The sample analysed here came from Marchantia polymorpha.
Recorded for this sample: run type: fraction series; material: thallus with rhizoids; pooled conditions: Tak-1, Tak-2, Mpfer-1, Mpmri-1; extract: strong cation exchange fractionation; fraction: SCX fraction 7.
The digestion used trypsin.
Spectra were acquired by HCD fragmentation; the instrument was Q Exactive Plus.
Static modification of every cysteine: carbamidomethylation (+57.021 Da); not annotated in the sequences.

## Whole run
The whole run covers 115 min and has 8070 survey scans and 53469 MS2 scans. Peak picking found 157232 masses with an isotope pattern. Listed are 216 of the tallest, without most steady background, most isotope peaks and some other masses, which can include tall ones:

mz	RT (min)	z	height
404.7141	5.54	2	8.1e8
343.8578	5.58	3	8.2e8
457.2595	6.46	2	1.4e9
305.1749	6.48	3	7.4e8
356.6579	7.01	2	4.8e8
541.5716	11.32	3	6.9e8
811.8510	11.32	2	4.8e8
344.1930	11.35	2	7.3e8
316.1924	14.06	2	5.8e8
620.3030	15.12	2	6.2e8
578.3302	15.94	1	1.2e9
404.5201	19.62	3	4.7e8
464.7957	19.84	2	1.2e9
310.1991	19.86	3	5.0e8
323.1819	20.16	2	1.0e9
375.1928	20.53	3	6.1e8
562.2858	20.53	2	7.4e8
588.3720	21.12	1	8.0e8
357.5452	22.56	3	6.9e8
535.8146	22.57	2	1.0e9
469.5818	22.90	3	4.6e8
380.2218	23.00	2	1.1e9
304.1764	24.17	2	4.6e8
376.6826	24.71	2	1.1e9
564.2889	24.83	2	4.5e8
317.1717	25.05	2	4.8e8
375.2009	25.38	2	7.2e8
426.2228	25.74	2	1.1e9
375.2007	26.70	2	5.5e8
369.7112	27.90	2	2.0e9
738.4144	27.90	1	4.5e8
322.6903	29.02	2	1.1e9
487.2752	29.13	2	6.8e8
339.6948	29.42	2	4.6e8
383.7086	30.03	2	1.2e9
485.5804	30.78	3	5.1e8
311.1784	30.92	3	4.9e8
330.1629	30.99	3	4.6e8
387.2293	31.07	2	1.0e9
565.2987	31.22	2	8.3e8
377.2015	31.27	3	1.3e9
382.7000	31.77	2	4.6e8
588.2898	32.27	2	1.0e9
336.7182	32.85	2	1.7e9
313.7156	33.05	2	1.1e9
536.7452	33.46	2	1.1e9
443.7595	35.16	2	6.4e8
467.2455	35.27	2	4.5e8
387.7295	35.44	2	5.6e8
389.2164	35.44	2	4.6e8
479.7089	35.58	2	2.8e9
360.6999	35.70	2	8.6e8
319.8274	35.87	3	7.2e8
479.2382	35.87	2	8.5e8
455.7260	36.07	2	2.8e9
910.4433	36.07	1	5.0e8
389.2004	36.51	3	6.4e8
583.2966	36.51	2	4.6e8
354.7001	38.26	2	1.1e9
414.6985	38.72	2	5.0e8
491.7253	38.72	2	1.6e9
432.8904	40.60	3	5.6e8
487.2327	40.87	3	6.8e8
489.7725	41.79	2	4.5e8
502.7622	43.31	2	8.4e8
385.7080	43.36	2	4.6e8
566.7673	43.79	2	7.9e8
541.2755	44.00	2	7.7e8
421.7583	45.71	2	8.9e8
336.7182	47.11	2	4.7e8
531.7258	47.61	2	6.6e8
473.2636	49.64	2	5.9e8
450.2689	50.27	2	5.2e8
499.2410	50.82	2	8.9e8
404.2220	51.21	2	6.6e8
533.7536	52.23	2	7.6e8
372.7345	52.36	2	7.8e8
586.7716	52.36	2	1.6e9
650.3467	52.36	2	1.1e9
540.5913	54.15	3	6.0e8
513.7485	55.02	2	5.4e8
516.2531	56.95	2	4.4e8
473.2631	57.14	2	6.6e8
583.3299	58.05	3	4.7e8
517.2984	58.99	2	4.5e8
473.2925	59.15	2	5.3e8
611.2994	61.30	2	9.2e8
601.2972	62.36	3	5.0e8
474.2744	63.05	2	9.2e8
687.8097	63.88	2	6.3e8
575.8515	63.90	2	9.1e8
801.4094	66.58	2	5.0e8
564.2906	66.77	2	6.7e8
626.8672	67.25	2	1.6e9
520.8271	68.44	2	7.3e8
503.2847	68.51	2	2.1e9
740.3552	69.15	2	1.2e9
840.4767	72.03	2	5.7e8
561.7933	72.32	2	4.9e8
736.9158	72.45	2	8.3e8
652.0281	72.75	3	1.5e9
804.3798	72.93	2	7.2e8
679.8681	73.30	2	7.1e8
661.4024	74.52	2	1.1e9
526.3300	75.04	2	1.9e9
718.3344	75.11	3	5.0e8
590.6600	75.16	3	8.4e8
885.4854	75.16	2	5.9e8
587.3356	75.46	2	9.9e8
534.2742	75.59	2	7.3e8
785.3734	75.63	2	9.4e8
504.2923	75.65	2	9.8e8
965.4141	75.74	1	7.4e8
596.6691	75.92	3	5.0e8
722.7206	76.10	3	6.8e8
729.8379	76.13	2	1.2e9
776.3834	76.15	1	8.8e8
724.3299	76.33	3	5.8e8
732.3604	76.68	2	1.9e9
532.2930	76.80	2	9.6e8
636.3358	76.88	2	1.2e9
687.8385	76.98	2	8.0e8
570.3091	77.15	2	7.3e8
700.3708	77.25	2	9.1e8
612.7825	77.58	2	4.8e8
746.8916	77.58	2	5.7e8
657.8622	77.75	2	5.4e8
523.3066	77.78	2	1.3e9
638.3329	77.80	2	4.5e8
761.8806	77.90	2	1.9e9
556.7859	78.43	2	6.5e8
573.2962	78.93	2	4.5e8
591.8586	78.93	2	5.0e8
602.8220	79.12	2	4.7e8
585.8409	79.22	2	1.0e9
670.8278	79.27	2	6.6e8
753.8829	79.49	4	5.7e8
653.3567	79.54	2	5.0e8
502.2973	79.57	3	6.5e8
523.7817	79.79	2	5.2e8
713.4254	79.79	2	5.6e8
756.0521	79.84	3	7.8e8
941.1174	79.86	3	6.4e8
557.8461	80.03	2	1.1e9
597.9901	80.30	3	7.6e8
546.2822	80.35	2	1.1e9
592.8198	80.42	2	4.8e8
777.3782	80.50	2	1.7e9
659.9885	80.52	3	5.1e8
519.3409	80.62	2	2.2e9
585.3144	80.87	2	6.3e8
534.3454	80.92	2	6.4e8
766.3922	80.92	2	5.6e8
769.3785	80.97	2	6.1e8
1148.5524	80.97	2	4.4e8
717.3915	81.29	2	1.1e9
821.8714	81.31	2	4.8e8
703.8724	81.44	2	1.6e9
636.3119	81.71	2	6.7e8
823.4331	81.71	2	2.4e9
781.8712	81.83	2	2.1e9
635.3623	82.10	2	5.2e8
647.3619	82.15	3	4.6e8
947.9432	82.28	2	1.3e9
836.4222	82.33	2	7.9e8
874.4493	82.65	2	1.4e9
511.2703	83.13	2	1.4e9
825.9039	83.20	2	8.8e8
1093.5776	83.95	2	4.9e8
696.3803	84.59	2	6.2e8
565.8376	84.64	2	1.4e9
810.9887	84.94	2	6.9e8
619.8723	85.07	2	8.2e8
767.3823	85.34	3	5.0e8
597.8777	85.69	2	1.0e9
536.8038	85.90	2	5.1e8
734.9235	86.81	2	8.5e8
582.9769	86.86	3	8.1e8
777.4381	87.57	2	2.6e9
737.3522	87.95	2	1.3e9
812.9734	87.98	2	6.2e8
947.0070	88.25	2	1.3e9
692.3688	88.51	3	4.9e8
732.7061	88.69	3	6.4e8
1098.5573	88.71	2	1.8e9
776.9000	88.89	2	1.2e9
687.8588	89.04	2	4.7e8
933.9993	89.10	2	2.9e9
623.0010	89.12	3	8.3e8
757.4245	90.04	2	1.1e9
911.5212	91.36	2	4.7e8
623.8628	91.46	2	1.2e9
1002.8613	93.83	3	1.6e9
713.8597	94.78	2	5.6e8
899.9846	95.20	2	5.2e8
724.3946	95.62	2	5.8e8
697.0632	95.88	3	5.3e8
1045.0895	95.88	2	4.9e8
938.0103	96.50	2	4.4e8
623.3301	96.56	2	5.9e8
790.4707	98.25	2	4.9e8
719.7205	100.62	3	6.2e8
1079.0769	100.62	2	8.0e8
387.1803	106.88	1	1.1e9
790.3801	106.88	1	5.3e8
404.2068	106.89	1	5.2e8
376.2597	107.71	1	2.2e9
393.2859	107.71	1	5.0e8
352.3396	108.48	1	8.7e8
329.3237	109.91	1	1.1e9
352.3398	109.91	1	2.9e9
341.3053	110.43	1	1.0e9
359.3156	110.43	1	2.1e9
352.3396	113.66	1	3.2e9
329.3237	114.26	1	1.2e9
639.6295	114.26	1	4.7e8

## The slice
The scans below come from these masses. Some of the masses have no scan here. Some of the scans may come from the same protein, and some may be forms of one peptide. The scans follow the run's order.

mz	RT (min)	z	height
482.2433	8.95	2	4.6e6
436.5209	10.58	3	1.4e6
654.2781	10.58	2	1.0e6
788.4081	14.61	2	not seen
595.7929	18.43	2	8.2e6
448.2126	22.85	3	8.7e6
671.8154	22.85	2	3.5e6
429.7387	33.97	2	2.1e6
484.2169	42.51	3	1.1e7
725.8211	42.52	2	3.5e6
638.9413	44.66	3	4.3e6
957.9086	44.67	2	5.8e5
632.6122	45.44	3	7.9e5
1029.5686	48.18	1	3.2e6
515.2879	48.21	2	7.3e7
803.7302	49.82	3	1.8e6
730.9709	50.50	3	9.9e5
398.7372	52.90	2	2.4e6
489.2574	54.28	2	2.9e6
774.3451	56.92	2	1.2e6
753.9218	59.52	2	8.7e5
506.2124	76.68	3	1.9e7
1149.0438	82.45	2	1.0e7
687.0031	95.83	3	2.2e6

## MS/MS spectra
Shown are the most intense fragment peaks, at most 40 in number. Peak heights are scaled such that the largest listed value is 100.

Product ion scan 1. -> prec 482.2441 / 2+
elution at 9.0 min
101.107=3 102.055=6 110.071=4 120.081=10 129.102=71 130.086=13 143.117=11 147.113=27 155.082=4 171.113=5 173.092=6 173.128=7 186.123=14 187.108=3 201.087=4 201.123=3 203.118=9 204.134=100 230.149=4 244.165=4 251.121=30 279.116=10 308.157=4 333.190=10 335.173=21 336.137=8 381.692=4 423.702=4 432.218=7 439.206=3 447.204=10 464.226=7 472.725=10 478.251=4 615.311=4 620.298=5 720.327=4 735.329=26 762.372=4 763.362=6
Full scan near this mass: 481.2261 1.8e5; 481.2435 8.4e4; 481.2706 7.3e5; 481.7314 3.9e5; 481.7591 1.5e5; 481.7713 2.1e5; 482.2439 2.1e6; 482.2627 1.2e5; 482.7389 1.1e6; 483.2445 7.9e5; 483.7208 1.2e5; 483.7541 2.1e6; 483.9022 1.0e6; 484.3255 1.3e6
Fragment annotation: nothing assigned
Peptide call: none found

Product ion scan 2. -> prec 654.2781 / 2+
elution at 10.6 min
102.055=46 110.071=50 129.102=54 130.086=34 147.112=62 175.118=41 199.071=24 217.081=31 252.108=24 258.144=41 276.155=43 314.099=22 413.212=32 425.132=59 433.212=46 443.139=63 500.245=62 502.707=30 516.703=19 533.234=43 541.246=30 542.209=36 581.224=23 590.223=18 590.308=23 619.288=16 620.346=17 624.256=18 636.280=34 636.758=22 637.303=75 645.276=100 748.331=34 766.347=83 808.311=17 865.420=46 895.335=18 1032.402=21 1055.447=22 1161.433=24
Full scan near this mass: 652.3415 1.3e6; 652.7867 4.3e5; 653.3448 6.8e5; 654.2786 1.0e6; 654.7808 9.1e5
Fragment annotation: y1 (147.112), y2 (276.155), y3 (413.212), y4 (500.245), y5 (637.303), y6 (766.347), y7 (865.420), y7^2 (433.212), y9^2 (541.246), b3 (314.099), b4 (443.139), b5 (542.209), b7 (808.311), b8 (895.335), b9 (1032.402), b9^2 (516.703), b10 (1161.433), b10^2 (581.224), y1-18 (129.102), y1-17 (130.086), y2-18 (258.144), y5-18 (619.288), y6-18 (748.331), b4-18 (425.132), a2 (199.071), precursor-18^2 (645.276), int(SE) (217.081), immonium E (102.055), immonium H (110.071)
Peptide call: [-17.0265]-QDSEVEHSHEK (confidence 99%)
From: PrpF protein (Mp_3g18680, A0AAF6B2A2)

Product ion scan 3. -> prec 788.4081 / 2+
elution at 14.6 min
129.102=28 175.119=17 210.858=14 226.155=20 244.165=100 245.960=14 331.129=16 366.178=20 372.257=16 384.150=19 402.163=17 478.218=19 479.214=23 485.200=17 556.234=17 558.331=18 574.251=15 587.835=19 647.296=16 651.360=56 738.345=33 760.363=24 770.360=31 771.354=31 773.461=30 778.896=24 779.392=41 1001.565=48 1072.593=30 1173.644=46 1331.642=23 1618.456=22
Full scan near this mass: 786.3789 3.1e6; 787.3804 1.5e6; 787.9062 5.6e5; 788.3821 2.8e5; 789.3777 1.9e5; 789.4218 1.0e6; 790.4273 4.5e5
Fragment annotation: nothing assigned
Peptide call: none found

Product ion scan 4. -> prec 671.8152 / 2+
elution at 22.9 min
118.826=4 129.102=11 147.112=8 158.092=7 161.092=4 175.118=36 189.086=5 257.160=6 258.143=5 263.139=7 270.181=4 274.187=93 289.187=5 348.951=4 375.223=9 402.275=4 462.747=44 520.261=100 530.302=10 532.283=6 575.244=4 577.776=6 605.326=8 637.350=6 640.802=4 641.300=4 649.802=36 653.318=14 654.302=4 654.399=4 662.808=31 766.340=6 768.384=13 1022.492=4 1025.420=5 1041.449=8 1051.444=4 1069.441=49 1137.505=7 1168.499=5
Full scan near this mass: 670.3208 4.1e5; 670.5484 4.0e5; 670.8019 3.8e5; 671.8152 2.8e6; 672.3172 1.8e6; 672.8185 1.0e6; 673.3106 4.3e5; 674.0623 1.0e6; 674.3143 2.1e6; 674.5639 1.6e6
Fragment annotation: y1 (175.118), y2 (274.187), y5 (605.326), y6 (768.384), y7^2 (462.747), y8^2 (520.261), y9^2 (577.776), b2 (189.086), b5 (575.244), b9 (1069.441), b10 (1168.499), y1-17 (158.092), y2-17 (257.160), y8-17 (1022.492), y9-17 (1137.505), b9-18 (1051.444), a2 (161.092), a9 (1041.449), precursor-18^2 (662.808)
Peptide call: TSDDRYTTEVR (confidence 99%)
From: PrpF protein (Mp_3g18680, A0AAF6B2A2)

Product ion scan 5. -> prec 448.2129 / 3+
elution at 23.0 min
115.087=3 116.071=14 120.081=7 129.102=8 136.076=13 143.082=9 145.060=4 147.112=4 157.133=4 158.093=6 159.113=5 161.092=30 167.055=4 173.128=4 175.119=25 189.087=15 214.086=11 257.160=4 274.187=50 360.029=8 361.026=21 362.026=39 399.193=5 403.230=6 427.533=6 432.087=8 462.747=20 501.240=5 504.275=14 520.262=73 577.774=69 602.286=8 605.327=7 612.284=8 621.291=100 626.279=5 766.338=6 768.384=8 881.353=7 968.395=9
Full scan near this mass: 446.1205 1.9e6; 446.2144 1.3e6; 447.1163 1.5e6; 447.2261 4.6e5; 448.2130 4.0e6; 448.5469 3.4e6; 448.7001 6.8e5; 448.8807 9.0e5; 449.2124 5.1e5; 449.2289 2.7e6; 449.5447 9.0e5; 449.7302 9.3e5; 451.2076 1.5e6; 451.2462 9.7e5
The same neutral mass as scan 4, at another charge and at about the same time. The peaks in common include scan 4's b2, y1, y2, y5, y6, y7^2, y8^2 and y9^2.
Fragment annotation: y1 (175.119), y2 (274.187), y3 (403.230), y4 (504.275), y5 (605.327), y6 (768.384), y7^2 (462.747), y8^2 (520.262), y9^2 (577.774), y10^2 (621.291), b2 (189.087), y1-17 (158.093), y2-17 (257.160), y10-18^2 (612.284), a2 (161.092), immonium Y (136.076)
Peptide call: TSDDRYTTEVR (confidence 99%)
From: PrpF protein (Mp_3g18680, A0AAF6B2A2)

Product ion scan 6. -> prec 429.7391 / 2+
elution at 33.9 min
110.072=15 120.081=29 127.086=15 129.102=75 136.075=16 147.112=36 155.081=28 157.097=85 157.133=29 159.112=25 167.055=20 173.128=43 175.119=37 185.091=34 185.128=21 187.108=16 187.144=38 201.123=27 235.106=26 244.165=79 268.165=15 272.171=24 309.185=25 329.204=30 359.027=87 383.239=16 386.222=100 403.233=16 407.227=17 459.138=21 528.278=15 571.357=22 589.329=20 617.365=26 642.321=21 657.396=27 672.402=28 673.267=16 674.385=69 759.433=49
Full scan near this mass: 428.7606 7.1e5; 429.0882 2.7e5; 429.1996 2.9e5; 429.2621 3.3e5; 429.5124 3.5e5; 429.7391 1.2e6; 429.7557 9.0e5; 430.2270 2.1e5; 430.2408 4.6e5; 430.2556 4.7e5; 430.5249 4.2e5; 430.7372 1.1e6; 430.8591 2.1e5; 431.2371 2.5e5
Fragment annotation: y1 (147.112), y2 (244.165), y3 (407.227), y5 (617.365), y5^2 (309.185), y6 (674.385), y7^2 (386.222), b2 (185.091), y1-18 (129.102), a2 (157.097), int(GPL) (268.165), int(PGPLY) (528.278), immonium Y (136.075)
Peptide call: SPGPLYPK (confidence 99%)
From: Zinc-ribbon domain-containing protein (Mp_1g20340, A0AAF6AS88)

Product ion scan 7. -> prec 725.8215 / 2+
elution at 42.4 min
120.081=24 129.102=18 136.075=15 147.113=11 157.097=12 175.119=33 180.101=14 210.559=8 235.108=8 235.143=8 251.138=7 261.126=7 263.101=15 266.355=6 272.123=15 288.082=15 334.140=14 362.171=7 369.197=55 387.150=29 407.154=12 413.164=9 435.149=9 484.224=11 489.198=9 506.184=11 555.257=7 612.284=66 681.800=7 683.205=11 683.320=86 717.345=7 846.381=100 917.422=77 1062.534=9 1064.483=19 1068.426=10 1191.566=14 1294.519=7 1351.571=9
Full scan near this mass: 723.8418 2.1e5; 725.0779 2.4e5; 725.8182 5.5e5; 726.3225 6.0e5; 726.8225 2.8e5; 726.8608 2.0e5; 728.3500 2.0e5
Fragment annotation: y1 (175.119), y3 (369.197), y4 (484.224), y5 (555.257), y6 (612.284), y7 (683.320), y8 (846.381), y9 (917.422), y10 (1064.483), y13 (1351.571), b2 (157.097), b3 (272.123), b4 (387.150), a2 (129.102), int(AY) (235.108), int(DF) (263.101), int(GDD) (288.082), int(DFA) (334.140), int(GDDF) (435.149), immonium F (120.081), immonium Y (136.075)
Peptide call: VGDDFAYAGADGHR (confidence 99%)
From: Zinc-ribbon domain-containing protein (Mp_1g20340, A0AAF6AS88)

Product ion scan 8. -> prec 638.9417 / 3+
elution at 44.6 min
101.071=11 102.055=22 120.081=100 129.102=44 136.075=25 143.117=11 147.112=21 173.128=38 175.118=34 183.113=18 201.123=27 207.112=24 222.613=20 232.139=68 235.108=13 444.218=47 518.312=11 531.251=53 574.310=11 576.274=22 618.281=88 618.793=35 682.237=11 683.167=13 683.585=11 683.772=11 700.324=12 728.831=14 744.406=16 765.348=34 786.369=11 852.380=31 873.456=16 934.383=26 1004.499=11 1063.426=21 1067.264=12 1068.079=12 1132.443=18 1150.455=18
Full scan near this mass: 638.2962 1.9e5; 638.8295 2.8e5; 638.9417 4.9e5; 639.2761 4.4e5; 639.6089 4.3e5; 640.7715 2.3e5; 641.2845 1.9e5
Fragment annotation: y1 (175.118), y2 (232.139), y4 (444.218), y4^2 (222.613), y5 (531.251), y6 (618.281), y7 (765.348), y8 (852.380), b5 (576.274), b9 (934.383), b10 (1063.426), b11 (1150.455), b11-18 (1132.443), b13-18^2 (683.772), int(SF-28) (207.112), int(SF) (235.108), immonium E (102.055), immonium F (120.081)
Peptide call: KNFGEAGDDESFSSPDGR (confidence 99%)
From: Uncharacterized protein (AXG93_3017s1310, A0A176WGK5)

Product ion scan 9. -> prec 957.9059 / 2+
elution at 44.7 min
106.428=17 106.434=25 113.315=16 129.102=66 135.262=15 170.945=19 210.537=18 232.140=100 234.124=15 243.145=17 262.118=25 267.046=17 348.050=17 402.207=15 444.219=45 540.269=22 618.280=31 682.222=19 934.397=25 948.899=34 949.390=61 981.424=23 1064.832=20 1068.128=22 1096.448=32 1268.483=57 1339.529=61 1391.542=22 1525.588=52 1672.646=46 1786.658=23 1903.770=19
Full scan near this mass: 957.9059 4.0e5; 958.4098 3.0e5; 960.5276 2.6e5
Same neutral mass as scan 8, in a different charge state and at about the same time. Recurring here: that scan's b9, y2, y4 and y6.
Fragment annotation: y2 (232.140), y4 (444.219), y6 (618.280), y9 (981.424), y10 (1096.448), y12 (1268.483), y13 (1339.529), y15 (1525.588), y16 (1672.646), b2 (243.145), b9 (934.397), precursor-18^2 (948.899), precursor-17^2 (949.390), int(NF-28) (234.124), int(NF) (262.118)
Peptide call: KNFGEAGDDESFSSPDGR (confidence 99%)
From: Uncharacterized protein (AXG93_3017s1310, A0A176WGK5)

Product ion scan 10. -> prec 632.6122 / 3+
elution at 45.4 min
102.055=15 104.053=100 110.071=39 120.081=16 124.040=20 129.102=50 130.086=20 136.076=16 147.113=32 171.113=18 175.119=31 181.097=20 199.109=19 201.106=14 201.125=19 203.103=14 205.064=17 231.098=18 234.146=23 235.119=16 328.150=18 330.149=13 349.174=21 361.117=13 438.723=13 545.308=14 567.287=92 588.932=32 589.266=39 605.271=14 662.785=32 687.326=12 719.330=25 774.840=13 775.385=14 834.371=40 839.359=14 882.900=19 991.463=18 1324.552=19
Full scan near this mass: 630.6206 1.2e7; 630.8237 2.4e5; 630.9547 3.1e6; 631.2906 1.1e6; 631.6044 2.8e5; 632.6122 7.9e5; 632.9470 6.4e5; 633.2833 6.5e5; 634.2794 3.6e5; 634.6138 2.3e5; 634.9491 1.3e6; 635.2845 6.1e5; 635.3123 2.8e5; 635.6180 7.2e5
Fragment annotation: y1 (147.113), y5 (567.287), y7 (775.385), y8^2 (438.723), y9 (991.463), y11^2 (605.271), y12 (1324.552), y12^2 (662.785), y13^2 (719.330), y15^2 (834.371), y16^2 (882.900), y16^3 (588.932), b3 (330.149), y1-18 (129.102), y1-17 (130.086), y6-17 (687.326), y14-18^2 (774.840), a2 (201.106), int(PT-28) (171.113), int(PT-18) (181.097), int(PT) (199.109), int(TE-28) (203.103), int(TE) (231.098), int(HP) (235.119), int(PTE) (328.150), immonium E (102.055), immonium M (104.053), immonium H (110.071), y16^3 M+1 (589.266)
Peptide call: MPTELDSMDTAHPHADK (confidence 99%)
From: Zinc-ribbon domain-containing protein (Mp_1g20340, A0AAF6AS88)

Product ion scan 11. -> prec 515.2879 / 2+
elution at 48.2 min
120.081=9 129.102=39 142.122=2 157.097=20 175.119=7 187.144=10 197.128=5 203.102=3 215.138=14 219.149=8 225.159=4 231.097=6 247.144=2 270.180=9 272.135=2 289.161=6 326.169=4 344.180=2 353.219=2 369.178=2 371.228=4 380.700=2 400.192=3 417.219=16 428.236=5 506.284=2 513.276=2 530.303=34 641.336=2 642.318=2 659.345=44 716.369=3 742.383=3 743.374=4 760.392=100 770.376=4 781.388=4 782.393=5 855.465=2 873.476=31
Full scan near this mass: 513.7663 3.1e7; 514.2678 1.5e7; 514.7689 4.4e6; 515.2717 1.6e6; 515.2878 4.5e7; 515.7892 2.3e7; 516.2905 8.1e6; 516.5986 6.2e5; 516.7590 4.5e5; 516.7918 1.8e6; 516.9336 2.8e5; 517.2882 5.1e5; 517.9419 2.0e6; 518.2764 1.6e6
Fragment annotation: y1 (175.119), y2 (289.161), y3 (417.219), y4 (530.303), y5 (659.345), y6 (760.392), y6^2 (380.700), y7 (873.476), b2 (157.097), b3 (270.180), b4 (371.228), y2-17 (272.135), y3-17 (400.192), y4-17 (513.276), y5-18 (641.336), y5-17 (642.318), y6-18 (742.383), y7-18^2 (428.236), b4-18 (353.219), a2 (129.102), precursor-18^2 (506.284), int(IT-28) (187.144), int(IT-18) (197.128), int(TE-28) (203.102), int(IT) (215.138), int(TE) (231.097), int(ITE-18) (326.169), int(ITE) (344.180)
Peptide call: GVITELQNR (confidence 99%)
From: Large ribosomal subunit protein uL4c (AXG93_461s1150, A0A176VDM4)

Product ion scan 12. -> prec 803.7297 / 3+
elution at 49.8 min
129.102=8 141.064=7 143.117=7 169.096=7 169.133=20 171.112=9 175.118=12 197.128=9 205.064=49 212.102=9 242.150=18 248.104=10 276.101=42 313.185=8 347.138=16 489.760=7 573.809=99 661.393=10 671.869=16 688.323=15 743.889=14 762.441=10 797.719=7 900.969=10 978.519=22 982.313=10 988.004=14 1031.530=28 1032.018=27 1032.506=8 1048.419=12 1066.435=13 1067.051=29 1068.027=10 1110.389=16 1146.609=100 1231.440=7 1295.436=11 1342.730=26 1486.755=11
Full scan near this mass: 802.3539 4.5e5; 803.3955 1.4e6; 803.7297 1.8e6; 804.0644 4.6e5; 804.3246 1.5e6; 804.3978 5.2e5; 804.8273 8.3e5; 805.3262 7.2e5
Fragment annotation: y6 (661.393), y7 (762.441), y9 (978.519), y9^2 (489.760), y11 (1146.609), y11^2 (573.809), y13 (1342.730), y13^2 (671.869), y15^2 (743.889), y18^2 (900.969), y20^2 (988.004), y21^2 (1031.530), y22^2 (1067.051), b2 (205.064), b3 (276.101), b4 (347.138), b12 (1066.435), y1-18 (129.102), b2-64 (141.064), b3-64 (212.102), b12-18 (1048.419), a3 (248.104), precursor-17^3 (797.719), int(LG-28) (143.117), int(PA) (169.096), int(PV-28) (169.133), int(LG) (171.112), int(PV) (197.128)
Peptide call: M[+15.9949]GAASSSSNLGSPVPASETSASLRK via the M+1 peak (confidence 90%)
From: Zinc-ribbon domain-containing protein (Mp_1g20340, A0AAF6AS88)

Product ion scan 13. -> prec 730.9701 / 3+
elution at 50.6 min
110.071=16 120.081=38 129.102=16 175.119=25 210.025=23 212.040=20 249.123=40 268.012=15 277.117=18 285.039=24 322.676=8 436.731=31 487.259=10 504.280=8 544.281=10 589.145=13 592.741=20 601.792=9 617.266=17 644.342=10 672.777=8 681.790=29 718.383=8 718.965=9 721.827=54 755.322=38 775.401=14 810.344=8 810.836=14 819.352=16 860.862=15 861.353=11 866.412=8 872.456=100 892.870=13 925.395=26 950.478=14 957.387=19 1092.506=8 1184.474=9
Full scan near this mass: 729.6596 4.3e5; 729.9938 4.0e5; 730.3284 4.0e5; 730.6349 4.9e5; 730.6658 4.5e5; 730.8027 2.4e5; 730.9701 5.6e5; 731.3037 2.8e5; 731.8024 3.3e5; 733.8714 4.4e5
Fragment annotation: y1 (175.119), y5 (644.342), y5^2 (322.676), y10^2 (617.266), y11^2 (681.790), y12^2 (755.322), y13^2 (819.352), y14^2 (892.870), y15^2 (957.387), b2 (277.117), y11-18^2 (672.777), y13-18^2 (810.344), y13-17^2 (810.836), y15-64^2 (925.395), a2 (249.123), immonium F (120.081)
Peptide call: FEEM[+15.9949]QFEEEESDERPSR via the M+1 peak (confidence 99%)
From: Uncharacterized protein (AXG93_3017s1310, A0A176WGK5)

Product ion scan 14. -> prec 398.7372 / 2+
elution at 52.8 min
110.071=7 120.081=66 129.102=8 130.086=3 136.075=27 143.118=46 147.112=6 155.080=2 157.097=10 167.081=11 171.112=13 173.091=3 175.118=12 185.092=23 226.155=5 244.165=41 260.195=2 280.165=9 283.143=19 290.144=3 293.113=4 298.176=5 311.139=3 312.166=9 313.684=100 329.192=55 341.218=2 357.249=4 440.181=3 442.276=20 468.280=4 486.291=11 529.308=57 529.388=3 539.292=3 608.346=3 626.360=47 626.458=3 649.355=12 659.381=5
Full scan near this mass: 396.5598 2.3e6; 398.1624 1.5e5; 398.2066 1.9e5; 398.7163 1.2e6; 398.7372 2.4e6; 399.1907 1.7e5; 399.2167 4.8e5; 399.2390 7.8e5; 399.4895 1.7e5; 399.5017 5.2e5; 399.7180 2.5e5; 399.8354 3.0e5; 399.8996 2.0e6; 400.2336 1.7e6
Fragment annotation: y1 (175.118), y3 (329.192), y4 (442.276), y5 (529.308), y6 (626.360), y6^2 (313.684), b2 (171.112), b5 (468.280), y3-17 (312.166), y6-18 (608.346), a2 (143.118), int(PG) (155.080), int(PS-28) (157.097), int(PS-18) (167.081), int(PS) (185.092), int(LPS-18) (280.165), int(LPS) (298.176)
Peptide call: GLPSIPGR (confidence 99%)
From: Zinc-ribbon domain-containing protein (Mp_1g20340, A0AAF6AS88)

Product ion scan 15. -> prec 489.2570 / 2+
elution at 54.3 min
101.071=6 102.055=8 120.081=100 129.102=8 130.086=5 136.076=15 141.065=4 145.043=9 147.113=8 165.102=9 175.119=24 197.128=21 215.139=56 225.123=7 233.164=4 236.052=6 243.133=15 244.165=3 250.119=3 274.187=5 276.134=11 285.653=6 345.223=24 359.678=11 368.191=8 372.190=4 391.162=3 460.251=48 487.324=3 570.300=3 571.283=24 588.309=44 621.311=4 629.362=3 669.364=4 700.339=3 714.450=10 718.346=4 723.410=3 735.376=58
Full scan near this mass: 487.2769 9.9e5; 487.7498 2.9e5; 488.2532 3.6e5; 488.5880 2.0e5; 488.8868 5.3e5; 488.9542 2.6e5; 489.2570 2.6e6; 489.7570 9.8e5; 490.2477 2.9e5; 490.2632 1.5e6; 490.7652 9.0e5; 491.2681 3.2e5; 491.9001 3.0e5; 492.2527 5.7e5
Fragment annotation: y1 (175.119), y2 (274.187), y3 (345.223), y4 (460.251), y5 (588.309), y6 (735.376), y6^2 (368.191), b2 (243.133), y5-18 (570.300), y5-17 (571.283), y5-18^2 (285.653), y6-17 (718.346), y6-17^2 (359.678), b2-18 (225.123), b3-18 (372.190), a1 (102.055), a2 (215.139), int(FQ) (276.134), int(FQD) (391.162), immonium Q (101.071), immonium F (120.081)
Peptide call: ELFQDAVR (confidence 99%)
From: Uncharacterized protein (AXG93_3017s1310, A0A176WGK5)

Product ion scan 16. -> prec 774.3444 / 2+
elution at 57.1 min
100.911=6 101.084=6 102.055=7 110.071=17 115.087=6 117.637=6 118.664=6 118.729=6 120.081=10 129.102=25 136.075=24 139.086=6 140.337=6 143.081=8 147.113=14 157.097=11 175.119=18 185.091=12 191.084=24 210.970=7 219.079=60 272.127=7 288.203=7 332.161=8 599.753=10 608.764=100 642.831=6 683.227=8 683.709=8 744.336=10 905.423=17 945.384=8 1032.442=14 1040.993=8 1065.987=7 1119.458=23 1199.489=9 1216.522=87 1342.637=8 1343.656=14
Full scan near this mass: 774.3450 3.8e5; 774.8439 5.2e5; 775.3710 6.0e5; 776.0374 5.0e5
Fragment annotation: y1 (175.119), y6 (744.336), y9 (1032.442), y10 (1119.458), y11 (1216.522), y11^2 (608.764), b2 (219.079), b3 (332.161), y11-17 (1199.489), y11-18^2 (599.753), a2 (191.084), int(PS-28) (157.097), int(PS) (185.091), immonium Y (136.075)
Peptide call: SMIPSSNSSYSMTR (confidence 90%)
From: Uncharacterized protein (AXG93_3017s1310, A0A176WGK5)

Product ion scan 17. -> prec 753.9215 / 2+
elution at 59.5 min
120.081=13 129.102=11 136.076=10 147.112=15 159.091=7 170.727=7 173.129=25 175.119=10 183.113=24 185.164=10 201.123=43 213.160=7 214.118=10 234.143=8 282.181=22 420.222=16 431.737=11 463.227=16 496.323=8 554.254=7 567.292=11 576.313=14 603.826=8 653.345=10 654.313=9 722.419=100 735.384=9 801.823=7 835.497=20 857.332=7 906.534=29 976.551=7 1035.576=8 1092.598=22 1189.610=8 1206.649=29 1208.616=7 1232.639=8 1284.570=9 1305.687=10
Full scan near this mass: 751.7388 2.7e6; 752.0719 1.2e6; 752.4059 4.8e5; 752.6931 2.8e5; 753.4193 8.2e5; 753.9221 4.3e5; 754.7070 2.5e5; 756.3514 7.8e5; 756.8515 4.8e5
Fragment annotation: y1 (147.112), y4 (496.323), y6 (722.419), y7 (835.497), y8 (906.534), y9 (1035.576), y10 (1092.598), y11 (1206.649), y11^2 (603.826), b2 (201.123), y1-18 (129.102), y11-17 (1189.610), b2-18 (183.113), b3-18 (282.181), b7-17 (654.313), a2 (173.129), int(VI-28) (185.164), int(VI) (213.160), int(VN) (214.118), int(PEHV) (463.227), int(PEHVI) (576.313)
Peptide call: VTVNGEAIPEHVIK via the M+1 peak (confidence 99%)
From: Zinc-ribbon domain-containing protein (Mp_1g20340, A0AAF6AS88)

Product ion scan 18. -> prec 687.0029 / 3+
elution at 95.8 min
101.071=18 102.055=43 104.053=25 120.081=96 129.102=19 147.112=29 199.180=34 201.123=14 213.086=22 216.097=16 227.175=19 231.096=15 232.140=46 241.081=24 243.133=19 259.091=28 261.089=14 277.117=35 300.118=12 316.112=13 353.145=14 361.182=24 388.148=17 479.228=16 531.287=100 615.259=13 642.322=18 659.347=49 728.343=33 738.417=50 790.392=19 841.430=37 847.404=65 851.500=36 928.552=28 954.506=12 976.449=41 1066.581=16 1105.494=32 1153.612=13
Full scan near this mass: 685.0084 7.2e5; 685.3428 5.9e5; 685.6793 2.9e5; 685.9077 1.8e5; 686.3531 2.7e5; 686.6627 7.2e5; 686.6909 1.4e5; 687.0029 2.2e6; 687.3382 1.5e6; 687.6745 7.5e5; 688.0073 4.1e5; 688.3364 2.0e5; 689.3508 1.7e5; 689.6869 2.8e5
Fragment annotation: y2 (232.140), y3 (361.182), y5 (531.287), y6 (659.347), y7 (790.392), y8 (847.404), y9 (976.449), y10 (1105.494), b2 (227.175), b7 (728.343), b8 (841.430), b9 (954.506), y6-17 (642.322), a2 (199.180), int(EE-28) (231.096), int(EE-18) (241.081), int(LE) (243.133), int(EE) (259.091), int(EGE) (316.112), immonium Q (101.071), immonium E (102.055), immonium M (104.053)
Peptide call: LLDEGEALLEEGMQGLEGR (confidence 99%)
From: Uncharacterized protein (AXG93_3017s1310, A0A176WGK5)

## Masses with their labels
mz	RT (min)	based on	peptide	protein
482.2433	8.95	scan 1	not assigned	-
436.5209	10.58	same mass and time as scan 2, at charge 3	[-17.0265]-QDSEVEHSHEK	PrpF protein (A0AAF6B2A2)
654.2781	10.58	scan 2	[-17.0265]-QDSEVEHSHEK	PrpF protein (A0AAF6B2A2)
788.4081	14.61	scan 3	not assigned	-
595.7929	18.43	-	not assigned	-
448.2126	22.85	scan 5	TSDDRYTTEVR	PrpF protein (A0AAF6B2A2)
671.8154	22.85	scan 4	TSDDRYTTEVR	PrpF protein (A0AAF6B2A2)
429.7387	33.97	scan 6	SPGPLYPK	Zinc-ribbon domain-containing protein (A0AAF6AS88)
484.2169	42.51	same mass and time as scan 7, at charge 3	VGDDFAYAGADGHR	Zinc-ribbon domain-containing protein (A0AAF6AS88)
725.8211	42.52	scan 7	VGDDFAYAGADGHR	Zinc-ribbon domain-containing protein (A0AAF6AS88)
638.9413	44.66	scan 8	KNFGEAGDDESFSSPDGR	Uncharacterized protein (A0A176WGK5)
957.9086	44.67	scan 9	KNFGEAGDDESFSSPDGR	Uncharacterized protein (A0A176WGK5)
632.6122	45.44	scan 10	MPTELDSMDTAHPHADK	Zinc-ribbon domain-containing protein (A0AAF6AS88)
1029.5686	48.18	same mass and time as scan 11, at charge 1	GVITELQNR	Large ribosomal subunit protein uL4c (A0A176VDM4)
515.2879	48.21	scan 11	GVITELQNR	Large ribosomal subunit protein uL4c (A0A176VDM4)
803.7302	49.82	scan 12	M[+15.9949]GAASSSSNLGSPVPASETSASLRK via the M+1 peak	Zinc-ribbon domain-containing protein (A0AAF6AS88)
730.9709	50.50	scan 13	FEEM[+15.9949]QFEEEESDERPSR via the M+1 peak	Uncharacterized protein (A0A176WGK5)
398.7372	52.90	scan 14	GLPSIPGR	Zinc-ribbon domain-containing protein (A0AAF6AS88)
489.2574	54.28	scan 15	ELFQDAVR	Uncharacterized protein (A0A176WGK5)
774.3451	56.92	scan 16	SMIPSSNSSYSMTR	Uncharacterized protein (A0A176WGK5)
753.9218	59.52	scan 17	VTVNGEAIPEHVIK via the M+1 peak	Zinc-ribbon domain-containing protein (A0AAF6AS88)
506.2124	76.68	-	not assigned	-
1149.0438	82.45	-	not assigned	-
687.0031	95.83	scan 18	LLDEGEALLEEGMQGLEGR	Uncharacterized protein (A0A176WGK5)

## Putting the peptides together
- Scans 2, 4 and 5: 2 peptides of PrpF protein (Mp_3g18680, A0AAF6B2A2). These scans cover residues 151-161 and 398-408 of its 479 residues.
- Scans 6, 7, 10, 12, 14 and 17: 6 peptides of Zinc-ribbon domain-containing protein (Mp_1g20340, A0AAF6AS88). These scans cover residues 96-109, 534-550, 566-590, 909-916, 1065-1078 and 1153-1160 of its 1201 residues.
- Scans 8, 9, 13, 15, 16 and 18: 5 peptides of Uncharacterized protein (AXG93_3017s1310, A0A176WGK5). These scans cover residues 762-779, 962-980, 1034-1047, 1177-1184 and 1209-1225 of its 1229 residues.